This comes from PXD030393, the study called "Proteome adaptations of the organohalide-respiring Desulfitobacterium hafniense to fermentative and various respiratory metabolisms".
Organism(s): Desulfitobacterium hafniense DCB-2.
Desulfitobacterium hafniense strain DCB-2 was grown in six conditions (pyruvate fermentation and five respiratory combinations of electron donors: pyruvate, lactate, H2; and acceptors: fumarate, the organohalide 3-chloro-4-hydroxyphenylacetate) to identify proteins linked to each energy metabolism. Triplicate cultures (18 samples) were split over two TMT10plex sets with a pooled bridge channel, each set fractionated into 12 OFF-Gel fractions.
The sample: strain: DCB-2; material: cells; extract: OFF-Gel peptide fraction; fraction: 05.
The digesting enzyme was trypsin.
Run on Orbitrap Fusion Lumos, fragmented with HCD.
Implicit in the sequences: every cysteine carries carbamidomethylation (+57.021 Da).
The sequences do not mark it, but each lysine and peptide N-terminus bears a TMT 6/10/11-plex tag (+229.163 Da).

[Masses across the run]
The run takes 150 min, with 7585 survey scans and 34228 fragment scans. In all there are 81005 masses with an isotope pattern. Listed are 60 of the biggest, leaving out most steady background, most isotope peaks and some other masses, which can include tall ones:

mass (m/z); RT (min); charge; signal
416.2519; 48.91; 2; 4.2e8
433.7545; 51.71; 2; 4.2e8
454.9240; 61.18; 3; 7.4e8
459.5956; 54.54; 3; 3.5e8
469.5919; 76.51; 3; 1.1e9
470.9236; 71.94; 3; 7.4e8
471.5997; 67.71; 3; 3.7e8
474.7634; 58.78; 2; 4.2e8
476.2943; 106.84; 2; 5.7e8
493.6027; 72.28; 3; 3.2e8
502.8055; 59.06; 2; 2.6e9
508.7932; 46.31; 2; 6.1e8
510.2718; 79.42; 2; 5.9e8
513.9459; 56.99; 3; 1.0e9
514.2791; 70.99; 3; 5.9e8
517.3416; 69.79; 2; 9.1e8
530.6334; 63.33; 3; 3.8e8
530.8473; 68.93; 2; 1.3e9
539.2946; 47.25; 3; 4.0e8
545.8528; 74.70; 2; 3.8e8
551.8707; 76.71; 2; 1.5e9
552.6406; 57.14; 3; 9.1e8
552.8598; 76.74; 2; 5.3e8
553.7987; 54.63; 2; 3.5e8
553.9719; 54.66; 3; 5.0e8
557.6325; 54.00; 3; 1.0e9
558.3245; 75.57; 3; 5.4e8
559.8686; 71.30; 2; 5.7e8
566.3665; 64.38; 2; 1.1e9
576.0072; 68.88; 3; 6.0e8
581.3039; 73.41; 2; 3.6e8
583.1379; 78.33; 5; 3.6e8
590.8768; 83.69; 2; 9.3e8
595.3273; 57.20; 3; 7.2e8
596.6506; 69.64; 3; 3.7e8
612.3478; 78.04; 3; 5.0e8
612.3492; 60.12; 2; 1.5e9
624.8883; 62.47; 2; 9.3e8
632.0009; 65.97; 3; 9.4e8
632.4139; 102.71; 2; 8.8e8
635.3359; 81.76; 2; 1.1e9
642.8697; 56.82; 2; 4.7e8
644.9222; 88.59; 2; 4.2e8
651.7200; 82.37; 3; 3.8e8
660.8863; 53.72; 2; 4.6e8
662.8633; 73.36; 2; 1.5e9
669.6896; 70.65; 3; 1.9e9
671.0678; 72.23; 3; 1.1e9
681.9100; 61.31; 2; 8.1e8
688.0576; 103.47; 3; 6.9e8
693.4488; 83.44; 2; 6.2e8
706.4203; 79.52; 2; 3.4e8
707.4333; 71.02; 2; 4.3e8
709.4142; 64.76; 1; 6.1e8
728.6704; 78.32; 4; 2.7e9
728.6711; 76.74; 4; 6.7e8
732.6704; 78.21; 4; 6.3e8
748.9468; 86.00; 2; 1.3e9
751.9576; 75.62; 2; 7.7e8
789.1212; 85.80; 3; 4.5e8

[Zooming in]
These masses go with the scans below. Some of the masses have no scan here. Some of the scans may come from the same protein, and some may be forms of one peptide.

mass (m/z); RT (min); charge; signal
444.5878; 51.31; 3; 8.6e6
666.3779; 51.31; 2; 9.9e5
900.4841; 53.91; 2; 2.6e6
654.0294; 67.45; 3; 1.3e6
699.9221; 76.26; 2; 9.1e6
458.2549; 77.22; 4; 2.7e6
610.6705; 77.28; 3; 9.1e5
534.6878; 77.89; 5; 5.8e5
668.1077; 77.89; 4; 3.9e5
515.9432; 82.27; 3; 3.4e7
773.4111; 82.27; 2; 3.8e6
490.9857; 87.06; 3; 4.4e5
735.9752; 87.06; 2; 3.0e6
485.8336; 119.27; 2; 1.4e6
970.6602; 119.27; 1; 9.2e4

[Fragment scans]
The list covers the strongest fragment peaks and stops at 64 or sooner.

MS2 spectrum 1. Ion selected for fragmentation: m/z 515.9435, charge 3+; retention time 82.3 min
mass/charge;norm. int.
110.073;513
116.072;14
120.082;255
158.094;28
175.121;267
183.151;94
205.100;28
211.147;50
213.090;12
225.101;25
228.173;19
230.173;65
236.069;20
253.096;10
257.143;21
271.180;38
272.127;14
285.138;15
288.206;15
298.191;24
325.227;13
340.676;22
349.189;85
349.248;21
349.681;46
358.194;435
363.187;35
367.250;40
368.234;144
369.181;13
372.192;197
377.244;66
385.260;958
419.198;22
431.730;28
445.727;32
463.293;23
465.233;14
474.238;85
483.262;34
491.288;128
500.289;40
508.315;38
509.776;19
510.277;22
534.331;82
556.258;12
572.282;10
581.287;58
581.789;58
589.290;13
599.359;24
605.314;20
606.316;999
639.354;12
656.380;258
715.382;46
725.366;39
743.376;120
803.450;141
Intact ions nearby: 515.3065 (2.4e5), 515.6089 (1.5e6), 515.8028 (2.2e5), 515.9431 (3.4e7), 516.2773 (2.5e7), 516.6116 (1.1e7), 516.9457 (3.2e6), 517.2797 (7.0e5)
Top candidate: FNDHFGVDPIR
Reliability: confident
Fragment ions: H immonium = 110.073 | F immonium = 120.082 | y1-NH3 = 158.094 | y1 = 175.121 | internal-PI-CO = 183.151 | internal-FG = 205.100 | internal-PI = 211.147 | internal-DP = 213.090 | internal-DH-CO = 225.101 | cleaved tag = 230.173 | internal-DH = 253.096 | internal-HF-CO = 257.143 | y2-NH3 = 271.180 | internal-GVD = 272.127 | internal-HF = 285.138 | y2 = 288.206 | a1 = 349.248 | b4-H2O++ = 363.187 | y3-H2O = 367.250 | y3-NH3 = 368.234 | internal-GVDP = 369.181 | b4++ = 372.192 | b1 = 377.244 | y3 = 385.260 | internal-FGVD = 419.198 | b5++ = 445.727 | a2 = 463.293 | b6-H2O++ = 465.233 | b6++ = 474.238 | y4-NH3 = 483.262 | b2 = 491.288 | y4 = 500.289 | b8-H2O++ = 572.282 | b8++ = 581.287 | b8++ 13C = 581.789 | b3-NH3 = 589.290 | y5 = 599.359 | b3 = 606.316 | y6-NH3 = 639.354 | y6 = 656.380 | a4 = 715.382 | b4-H2O = 725.366 | b4 = 743.376 | y7 = 803.450

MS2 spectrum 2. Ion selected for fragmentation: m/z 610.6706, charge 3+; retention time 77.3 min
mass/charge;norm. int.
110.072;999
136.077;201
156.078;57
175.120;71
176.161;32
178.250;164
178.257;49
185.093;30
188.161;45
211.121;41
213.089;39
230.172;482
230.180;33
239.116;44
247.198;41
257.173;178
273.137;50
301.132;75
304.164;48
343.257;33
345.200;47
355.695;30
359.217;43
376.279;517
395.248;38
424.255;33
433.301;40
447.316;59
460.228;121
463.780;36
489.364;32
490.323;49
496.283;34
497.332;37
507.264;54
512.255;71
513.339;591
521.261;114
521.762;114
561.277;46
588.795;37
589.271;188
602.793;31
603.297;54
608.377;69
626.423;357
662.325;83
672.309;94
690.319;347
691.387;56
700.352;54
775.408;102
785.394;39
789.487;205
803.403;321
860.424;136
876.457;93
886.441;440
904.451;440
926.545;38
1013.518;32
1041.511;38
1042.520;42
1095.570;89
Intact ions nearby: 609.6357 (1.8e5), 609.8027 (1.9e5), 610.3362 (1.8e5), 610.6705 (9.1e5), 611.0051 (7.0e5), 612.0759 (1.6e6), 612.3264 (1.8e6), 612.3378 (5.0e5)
Top candidate: DDETLTHYLHK
Reliability: confident
Fragment ions: H immonium = 110.072 | Y immonium = 136.077 | internal-TH-CO = 211.121 | cleaved tag = 230.172 | internal-TH = 239.116 | y2++ = 257.173 | internal-HY-CO = 273.137 | internal-HY = 301.132 | b1 = 345.200 | y1 = 376.279 | y4++ = 395.248 | b2 = 460.228 | y5++ = 463.780 | b7-H2O++ = 512.255 | y2 = 513.339 | b7++ = 521.261 | b7++ 13C = 521.762 | a3 = 561.277 | b3 = 589.271 | b8++ = 602.793 | y3 = 626.423 | a4 = 662.325 | b4-H2O = 672.309 | b4 = 690.319 | a5 = 775.408 | b5-H2O = 785.394 | y4 = 789.487 | b5 = 803.403 | a6 = 876.457 | b6-H2O = 886.441 | b6 = 904.451 | y5 = 926.545 | a7 = 1013.518 | b7 = 1041.511 | b7 13C = 1042.520

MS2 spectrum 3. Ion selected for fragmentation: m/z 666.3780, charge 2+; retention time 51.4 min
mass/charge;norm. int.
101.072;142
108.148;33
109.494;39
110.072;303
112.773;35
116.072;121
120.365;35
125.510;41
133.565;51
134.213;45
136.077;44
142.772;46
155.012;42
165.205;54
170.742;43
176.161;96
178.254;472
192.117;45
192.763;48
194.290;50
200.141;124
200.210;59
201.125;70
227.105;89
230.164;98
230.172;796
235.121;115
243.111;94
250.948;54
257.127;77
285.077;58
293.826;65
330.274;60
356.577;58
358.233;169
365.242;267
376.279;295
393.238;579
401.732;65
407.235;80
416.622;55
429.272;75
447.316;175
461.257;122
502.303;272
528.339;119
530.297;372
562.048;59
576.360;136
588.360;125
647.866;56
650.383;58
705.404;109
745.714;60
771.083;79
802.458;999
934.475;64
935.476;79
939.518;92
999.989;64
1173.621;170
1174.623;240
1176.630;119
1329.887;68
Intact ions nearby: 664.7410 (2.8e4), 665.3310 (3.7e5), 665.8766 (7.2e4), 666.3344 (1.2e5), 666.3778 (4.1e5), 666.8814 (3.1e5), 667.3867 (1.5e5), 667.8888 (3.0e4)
Top candidate: YHPEEAK
Reliability: confident
Fragment ions: H immonium = 110.072 | Y immonium = 136.077 | internal-PE = 227.105 | cleaved tag = 230.172 | internal-HP = 235.121 | a1 = 365.242 | y1 = 376.279 | b1 = 393.238 | y5++ = 401.732 | y2 = 447.316 | y6-H2O++ = 461.257 | a2 = 502.303 | b2 = 530.297 | y3 = 576.360 | y4 = 705.404 | y5 = 802.458 | y6 = 939.518

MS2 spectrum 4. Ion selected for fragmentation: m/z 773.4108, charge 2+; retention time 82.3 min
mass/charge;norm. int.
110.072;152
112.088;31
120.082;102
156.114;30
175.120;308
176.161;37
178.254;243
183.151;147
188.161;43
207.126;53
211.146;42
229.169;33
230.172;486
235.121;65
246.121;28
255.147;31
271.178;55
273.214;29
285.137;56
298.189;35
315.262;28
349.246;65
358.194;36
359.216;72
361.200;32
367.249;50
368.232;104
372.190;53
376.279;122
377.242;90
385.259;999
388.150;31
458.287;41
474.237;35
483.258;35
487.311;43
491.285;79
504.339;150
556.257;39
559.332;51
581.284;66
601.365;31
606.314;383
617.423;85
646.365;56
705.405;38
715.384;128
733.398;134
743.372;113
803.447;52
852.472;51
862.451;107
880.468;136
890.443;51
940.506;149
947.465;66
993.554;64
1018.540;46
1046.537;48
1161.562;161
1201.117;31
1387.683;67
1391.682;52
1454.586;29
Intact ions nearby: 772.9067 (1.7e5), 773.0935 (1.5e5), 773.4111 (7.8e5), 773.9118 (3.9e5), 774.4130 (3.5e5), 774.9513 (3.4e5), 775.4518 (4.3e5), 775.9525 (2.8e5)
Same neutral mass as scan 1, in a different charge state and at about the same time. Shared peaks include that scan's b2, b3, b4, b6++, b8++, y1, y3 and y7.
Top candidate: FNDHFGVDPIR
Reliability: confident
Fragment ions: H immonium = 110.072 | R-NH3 immonium = 112.088 | F immonium = 120.082 | y1 = 175.120 | internal-PI-CO = 183.151 | internal-PI = 211.146 | cleaved tag = 230.172 | y2-NH3 = 271.178 | internal-HF = 285.137 | a1 = 349.246 | y3-H2O = 367.249 | y3-NH3 = 368.232 | b1 = 377.242 | y3 = 385.259 | b6++ = 474.237 | y4-NH3 = 483.258 | b2 = 491.285 | b8++ = 581.284 | b3 = 606.314 | b4 = 743.372 | y7 = 803.447 | a5 = 862.451 | b5 = 890.443 | y8 = 940.506 | b6 = 947.465 | a7 = 1018.540 | b7 = 1046.537 | b8 = 1161.562

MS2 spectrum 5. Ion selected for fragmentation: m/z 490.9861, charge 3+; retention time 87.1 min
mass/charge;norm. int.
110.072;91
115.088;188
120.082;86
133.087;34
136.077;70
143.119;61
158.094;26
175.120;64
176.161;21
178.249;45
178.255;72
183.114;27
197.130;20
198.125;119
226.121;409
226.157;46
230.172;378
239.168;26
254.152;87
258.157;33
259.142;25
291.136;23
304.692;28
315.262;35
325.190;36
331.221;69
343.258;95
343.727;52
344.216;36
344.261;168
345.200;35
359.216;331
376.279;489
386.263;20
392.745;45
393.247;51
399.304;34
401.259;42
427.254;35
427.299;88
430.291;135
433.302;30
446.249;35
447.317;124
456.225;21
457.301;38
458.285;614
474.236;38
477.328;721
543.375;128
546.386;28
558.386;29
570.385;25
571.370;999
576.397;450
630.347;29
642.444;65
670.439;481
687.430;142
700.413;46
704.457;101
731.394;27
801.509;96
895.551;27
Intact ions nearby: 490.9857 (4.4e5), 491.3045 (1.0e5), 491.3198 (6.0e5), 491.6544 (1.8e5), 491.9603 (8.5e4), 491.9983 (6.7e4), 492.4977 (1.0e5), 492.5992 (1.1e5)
Top candidate: EVLVPQVTK
Reliability: confident
Fragment ions: internal-VP = 197.130 | internal-PQ-CO = 198.125 | internal-PQ = 226.121 | cleaved tag = 230.172 | y2++ = 239.168 | internal-VPQ = 325.190 | a1 = 331.221 | y4-H2O++ = 343.727 | y4-NH3++ = 344.216 | b1 = 359.216 | y1 = 376.279 | y5-NH3++ = 392.745 | y5++ = 401.259 | a2 = 430.291 | b2 = 458.285 | y2 = 477.328 | a3 = 543.375 | y3-H2O = 558.386 | b3 = 571.370 | y3 = 576.397 | a4 = 642.444 | b4 = 670.439 | y4-NH3 = 687.430 | y4 = 704.457 | y5 = 801.509 | b6 = 895.551

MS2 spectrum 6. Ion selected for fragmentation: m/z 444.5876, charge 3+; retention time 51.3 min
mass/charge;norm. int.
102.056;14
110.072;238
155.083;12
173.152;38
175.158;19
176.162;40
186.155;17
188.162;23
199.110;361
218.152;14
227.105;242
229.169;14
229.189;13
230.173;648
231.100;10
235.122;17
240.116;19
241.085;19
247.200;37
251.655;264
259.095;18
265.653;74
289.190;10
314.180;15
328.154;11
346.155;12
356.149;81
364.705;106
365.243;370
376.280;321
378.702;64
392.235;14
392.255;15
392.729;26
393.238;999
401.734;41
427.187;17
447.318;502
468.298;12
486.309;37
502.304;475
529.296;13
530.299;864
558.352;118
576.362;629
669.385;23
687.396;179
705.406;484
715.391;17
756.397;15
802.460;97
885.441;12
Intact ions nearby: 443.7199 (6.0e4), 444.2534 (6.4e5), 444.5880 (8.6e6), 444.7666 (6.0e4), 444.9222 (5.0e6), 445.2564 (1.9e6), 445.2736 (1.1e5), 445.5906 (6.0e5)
Same neutral mass as scan 3, at another charge and at about the same time. Shared peaks include that scan's b1, b2, y1, y2, y3, y4, y5 and y5++.
Top candidate: YHPEEAK
Reliability: confident
Fragment ions: E immonium = 102.056 | H immonium = 110.072 | internal-PE-CO = 199.110 | internal-PE = 227.105 | cleaved tag = 230.173 | internal-EE-CO = 231.100 | internal-HP = 235.122 | internal-EE-H2O = 241.085 | internal-EE = 259.095 | b2++ = 265.653 | b3++ = 314.180 | internal-PEE = 356.149 | a1 = 365.243 | y1 = 376.280 | b4++ = 378.702 | y5-H2O++ = 392.729 | b1 = 393.238 | y5++ = 401.734 | internal-PEEA = 427.187 | y2 = 447.318 | a2 = 502.304 | b2 = 530.299 | y3-H2O = 558.352 | y3 = 576.362 | y4-H2O = 687.396 | y4 = 705.406 | b4 = 756.397 | y5 = 802.460 | b5 = 885.441

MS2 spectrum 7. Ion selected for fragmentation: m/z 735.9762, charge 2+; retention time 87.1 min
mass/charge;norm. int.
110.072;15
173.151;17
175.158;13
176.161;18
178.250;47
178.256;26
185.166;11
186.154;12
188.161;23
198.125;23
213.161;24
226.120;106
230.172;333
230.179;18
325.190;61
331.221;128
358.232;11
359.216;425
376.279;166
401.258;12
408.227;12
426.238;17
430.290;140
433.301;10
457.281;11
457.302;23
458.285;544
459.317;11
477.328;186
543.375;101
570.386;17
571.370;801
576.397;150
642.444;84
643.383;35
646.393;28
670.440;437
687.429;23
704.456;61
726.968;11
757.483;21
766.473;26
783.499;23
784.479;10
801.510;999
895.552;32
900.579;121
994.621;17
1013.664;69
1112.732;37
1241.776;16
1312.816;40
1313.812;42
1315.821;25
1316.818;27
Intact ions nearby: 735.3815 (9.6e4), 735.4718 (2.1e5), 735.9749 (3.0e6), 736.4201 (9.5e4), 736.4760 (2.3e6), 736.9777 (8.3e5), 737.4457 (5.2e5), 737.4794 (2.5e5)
The same neutral mass as scan 5, at another charge and at about the same time. Recurring here: that scan's b4, b6, y1, y2, y3, y4, y5 and y5++.
Top candidate: EVLVPQVTK
Reliability: confident
Fragment ions: internal-VL-CO = 185.166 | internal-PQ-CO = 198.125 | internal-VL = 213.161 | internal-PQ = 226.120 | cleaved tag = 230.172 | internal-VPQ = 325.190 | a1 = 331.221 | b1 = 359.216 | y1 = 376.279 | y5++ = 401.258 | internal-PQVT = 426.238 | a2 = 430.290 | b2 = 458.285 | y2-H2O = 459.317 | y2 = 477.328 | a3 = 543.375 | b3 = 571.370 | y3 = 576.397 | a4 = 642.444 | b4 = 670.440 | y4-NH3 = 687.429 | y4 = 704.456 | p-H2O++ = 726.968 | y5-H2O = 783.499 | y5-NH3 = 784.479 | y5 = 801.510 | b6 = 895.552 | y6 = 900.579 | b7 = 994.621 | y7 = 1013.664 | y8 = 1112.732

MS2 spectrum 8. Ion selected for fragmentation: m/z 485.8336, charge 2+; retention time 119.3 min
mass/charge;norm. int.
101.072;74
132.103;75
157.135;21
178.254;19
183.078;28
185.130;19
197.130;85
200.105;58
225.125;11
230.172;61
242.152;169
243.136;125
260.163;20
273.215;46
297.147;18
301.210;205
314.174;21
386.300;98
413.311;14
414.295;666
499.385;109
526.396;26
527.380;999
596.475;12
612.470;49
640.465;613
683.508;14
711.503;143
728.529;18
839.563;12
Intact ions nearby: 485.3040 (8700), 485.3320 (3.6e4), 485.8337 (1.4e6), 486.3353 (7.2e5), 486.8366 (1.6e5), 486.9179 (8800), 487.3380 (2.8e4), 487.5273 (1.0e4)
Top candidate: ALILAQL
Reliability: confident
Fragment ions: Q immonium = 101.072 | y1 = 132.103 | internal-LA-CO = 157.135 | internal-LA = 185.130 | internal-AQ = 200.105 | cleaved tag = 230.172 | y2-H2O = 242.152 | y2-NH3 = 243.136 | y2 = 260.163 | a1 = 273.215 | b1 = 301.210 | y3-NH3 = 314.174 | a2 = 386.300 | b2 = 414.295 | a3 = 499.385 | b3 = 527.380 | a4 = 612.470 | b4 = 640.465 | a5 = 683.508 | b5 = 711.503 | b6 = 839.563

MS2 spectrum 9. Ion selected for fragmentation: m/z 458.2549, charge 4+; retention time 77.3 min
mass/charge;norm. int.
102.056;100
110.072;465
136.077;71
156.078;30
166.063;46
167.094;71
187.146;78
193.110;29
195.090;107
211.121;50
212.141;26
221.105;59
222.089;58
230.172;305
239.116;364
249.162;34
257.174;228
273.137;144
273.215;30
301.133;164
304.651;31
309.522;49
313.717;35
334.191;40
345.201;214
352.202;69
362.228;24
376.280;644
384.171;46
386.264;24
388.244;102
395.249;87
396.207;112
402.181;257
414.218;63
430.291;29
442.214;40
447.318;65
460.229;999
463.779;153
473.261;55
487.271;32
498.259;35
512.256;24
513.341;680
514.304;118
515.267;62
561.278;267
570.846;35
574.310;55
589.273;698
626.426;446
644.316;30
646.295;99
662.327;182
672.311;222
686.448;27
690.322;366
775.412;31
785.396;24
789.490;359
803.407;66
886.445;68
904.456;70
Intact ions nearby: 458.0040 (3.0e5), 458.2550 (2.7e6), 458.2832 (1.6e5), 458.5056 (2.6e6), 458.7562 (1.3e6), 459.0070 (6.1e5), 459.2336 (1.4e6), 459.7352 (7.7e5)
The same neutral mass as scan 2, in a different charge state and at about the same time. Shared peaks include scan 2's b6, y1, y2, y2++, y3, y4, y4++ and y5++.
Top candidate: DDETLTHYLHK
Reliability: confident
Fragment ions: E immonium = 102.056 | H immonium = 110.072 | Y immonium = 136.077 | internal-TH-CO = 211.121 | internal-TH-H2O = 221.105 | cleaved tag = 230.172 | internal-TH = 239.116 | y2++ = 257.174 | internal-HY-CO = 273.137 | internal-HY = 301.133 | y5+++ = 309.522 | y3++ = 313.717 | internal-LTH-H2O = 334.191 | b1 = 345.201 | internal-LTH = 352.202 | y1 = 376.280 | internal-THY-H2O = 384.171 | y4++ = 395.249 | internal-THY = 402.181 | internal-HYL = 414.218 | b2-H2O = 442.214 | b2 = 460.229 | y5++ = 463.779 | b7-H2O++ = 512.256 | y2 = 513.341 | y6++ = 514.304 | internal-LTHY = 515.267 | a3 = 561.278 | y7++ = 570.846 | b3 = 589.273 | y3 = 626.426 | a4 = 662.327 | b4-H2O = 672.311 | b4 = 690.322 | a5 = 775.412 | b5-H2O = 785.396 | y4 = 789.490 | b5 = 803.407 | b6-H2O = 886.445 | b6 = 904.456

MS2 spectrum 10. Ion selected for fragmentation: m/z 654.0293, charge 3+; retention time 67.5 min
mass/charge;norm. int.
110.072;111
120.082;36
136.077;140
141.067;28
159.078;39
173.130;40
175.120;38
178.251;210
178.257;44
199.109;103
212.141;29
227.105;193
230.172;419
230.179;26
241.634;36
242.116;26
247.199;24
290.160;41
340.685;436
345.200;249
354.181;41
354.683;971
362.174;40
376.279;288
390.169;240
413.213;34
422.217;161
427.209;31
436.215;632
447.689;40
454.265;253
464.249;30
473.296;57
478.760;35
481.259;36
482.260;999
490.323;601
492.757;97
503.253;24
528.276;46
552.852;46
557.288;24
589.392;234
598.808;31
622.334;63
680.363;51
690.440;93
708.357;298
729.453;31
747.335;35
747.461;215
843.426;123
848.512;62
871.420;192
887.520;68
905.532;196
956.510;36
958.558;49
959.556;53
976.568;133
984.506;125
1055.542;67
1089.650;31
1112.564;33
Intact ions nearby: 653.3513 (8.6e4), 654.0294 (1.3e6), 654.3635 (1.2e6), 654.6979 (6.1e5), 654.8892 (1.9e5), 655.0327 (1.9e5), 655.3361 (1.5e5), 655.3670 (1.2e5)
Top candidate: DHPEYLAGTGTVNK
Reliability: confident
Fragment ions: H immonium = 110.072 | Y immonium = 136.077 | internal-GT-H2O = 141.067 | internal-GT = 159.078 | internal-PE-CO = 199.109 | internal-PE = 227.105 | cleaved tag = 230.172 | b2++ = 241.634 | b3++ = 290.160 | b1 = 345.200 | b4++ = 354.683 | y1 = 376.279 | internal-PEY = 390.169 | b5-H2O++ = 427.209 | b5++ = 436.215 | a2 = 454.265 | b2-H2O = 464.249 | y2-NH3 = 473.296 | b2 = 482.260 | y2 = 490.323 | b6++ = 492.757 | internal-PEYL = 503.253 | b7++ = 528.276 | y3 = 589.392 | a4 = 680.363 | y4 = 690.440 | b4 = 708.357 | y5-H2O = 729.453 | y5 = 747.461 | a5 = 843.426 | y6 = 848.512 | b5 = 871.420 | y7-H2O = 887.520 | y7 = 905.532 | a6 = 956.510 | y8-H2O = 958.558 | y8-H2O 13C = 959.556 | y8 = 976.568 | b6 = 984.506 | b7 = 1055.542 | y9 = 1089.650 | b8 = 1112.564

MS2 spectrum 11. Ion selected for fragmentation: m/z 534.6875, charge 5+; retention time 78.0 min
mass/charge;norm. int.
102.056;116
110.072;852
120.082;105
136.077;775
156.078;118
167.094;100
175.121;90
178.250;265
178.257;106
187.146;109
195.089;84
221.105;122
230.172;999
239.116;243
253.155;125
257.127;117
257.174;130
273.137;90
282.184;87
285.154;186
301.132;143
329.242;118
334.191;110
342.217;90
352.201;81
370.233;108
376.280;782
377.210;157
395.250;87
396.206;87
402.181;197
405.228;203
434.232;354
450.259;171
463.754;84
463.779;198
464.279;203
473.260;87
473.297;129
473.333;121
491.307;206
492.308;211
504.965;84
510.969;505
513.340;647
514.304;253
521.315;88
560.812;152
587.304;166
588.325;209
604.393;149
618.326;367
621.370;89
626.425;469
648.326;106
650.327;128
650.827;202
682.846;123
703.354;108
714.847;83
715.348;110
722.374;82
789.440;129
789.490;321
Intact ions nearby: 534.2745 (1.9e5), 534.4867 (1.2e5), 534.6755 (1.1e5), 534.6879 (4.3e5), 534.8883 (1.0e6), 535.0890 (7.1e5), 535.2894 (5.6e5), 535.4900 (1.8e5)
Against scan 9, the neutral mass is about 839.41 Da heavier. Shared peaks include scan 9's y1, y2, y2++, y3, y4, y4++, y5++ and y6++.
Top candidate: M(ox)GYDKDDETLTHYLHK
Reliability: confident
Fragment ions: E immonium = 102.056 | H immonium = 110.072 | Y immonium = 136.077 | cleaved tag = 230.172 | y2++ = 257.174 | internal-LTH-H2O = 334.191 | internal-LTH = 352.201 | b2-CH4SO = 370.233 | y1 = 376.280 | b1 = 377.210 | y4++ = 395.250 | internal-THY = 402.181 | b2 = 434.232 | y5++ = 463.779 | y5++ 13C = 464.279 | y2 = 513.340 | y6++ = 514.304 | internal-DKD = 588.325 | y8++ = 621.370 | y3 = 626.425 | b4-CH4SO = 648.326 | b7++ = 650.327 | b7++ 13C = 650.827 | internal-DKDD = 703.354 | b8++ = 714.847 | b8++ 13C = 715.348 | y4 = 789.490

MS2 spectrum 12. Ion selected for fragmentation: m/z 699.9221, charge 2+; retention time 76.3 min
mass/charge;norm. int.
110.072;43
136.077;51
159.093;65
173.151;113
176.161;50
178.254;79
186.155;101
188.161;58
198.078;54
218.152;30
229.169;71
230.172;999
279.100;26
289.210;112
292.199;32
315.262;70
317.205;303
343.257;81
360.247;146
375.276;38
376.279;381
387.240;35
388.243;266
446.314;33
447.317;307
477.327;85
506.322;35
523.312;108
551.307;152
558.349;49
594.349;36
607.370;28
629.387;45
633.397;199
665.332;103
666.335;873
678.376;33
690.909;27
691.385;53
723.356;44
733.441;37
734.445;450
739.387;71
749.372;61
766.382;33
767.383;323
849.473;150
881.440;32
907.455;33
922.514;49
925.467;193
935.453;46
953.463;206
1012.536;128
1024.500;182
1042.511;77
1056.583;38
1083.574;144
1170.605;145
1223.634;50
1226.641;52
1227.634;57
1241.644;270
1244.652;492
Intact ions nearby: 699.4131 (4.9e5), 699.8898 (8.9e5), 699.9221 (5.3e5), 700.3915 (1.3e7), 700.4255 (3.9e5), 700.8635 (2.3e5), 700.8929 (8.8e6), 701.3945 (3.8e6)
Top candidate: IYTTVDTK
Reliability: fairly confident
Fragment ions: Y immonium = 136.077 | cleaved tag = 230.172 | a1 = 315.262 | b1 = 343.257 | y1 = 376.279 | y2 = 477.327 | b2 = 506.322 | b3 = 607.370 | b6 = 922.514 | y7 = 1056.583
Likely co-fragmented peptide: SAYDTWAK (2+, m/z 700.39): b2 = 388.243 | y2 = 447.317 | b3 = 551.307 | y3 = 633.397 | b4 = 666.335 | y4 = 734.445 | b5 = 767.383 | y5 = 849.473 | b6 = 953.463 | y6 = 1012.536 | b7 = 1024.500 | y7 = 1083.574

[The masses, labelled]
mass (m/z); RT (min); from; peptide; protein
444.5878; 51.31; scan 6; YHPEEAK; Penicillin-binding protein 1A (B8G0N4)
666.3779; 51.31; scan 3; YHPEEAK; Penicillin-binding protein 1A (B8G0N4)
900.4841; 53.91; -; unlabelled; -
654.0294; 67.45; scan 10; DHPEYLAGTGTVNK; Penicillin-binding protein 1A (B8G0N4)
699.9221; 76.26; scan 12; IYTTVDTK; Penicillin-binding protein 1A (B8G0N4)
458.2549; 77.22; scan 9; DDETLTHYLHK; Penicillin-binding protein 1A (B8G0N4)
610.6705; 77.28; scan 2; DDETLTHYLHK; Penicillin-binding protein 1A (B8G0N4)
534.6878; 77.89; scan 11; M(ox)GYDKDDETLTHYLHK; Penicillin-binding protein 1A (B8G0N4)
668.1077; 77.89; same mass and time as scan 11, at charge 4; M(ox)GYDKDDETLTHYLHK; Penicillin-binding protein 1A (B8G0N4)
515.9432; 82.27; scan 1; FNDHFGVDPIR; Penicillin-binding protein 1A (B8G0N4)
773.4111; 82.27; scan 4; FNDHFGVDPIR; Penicillin-binding protein 1A (B8G0N4)
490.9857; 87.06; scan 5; EVLVPQVTK; Penicillin-binding protein 1A (B8G0N4)
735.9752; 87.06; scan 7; EVLVPQVTK; Penicillin-binding protein 1A (B8G0N4)
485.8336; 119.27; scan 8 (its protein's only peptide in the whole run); ALILAQL; NADPH-dependent FMN reductase (B8FXC2) (rests on one peptide)
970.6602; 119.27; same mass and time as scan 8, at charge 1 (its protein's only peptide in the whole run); ALILAQL; NADPH-dependent FMN reductase (B8FXC2) (rests on one peptide)

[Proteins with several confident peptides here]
- Scans 1, 2, 3, 4, 5, 6, 7, 9, 10, 11 and 12: 7 peptides of Penicillin-binding protein 1A (Dhaf_0235, B8G0N4). These scans cover residues 109-119, 234-240, 323-330, 537-545, 618-633 and 715-728 of its 880 residues.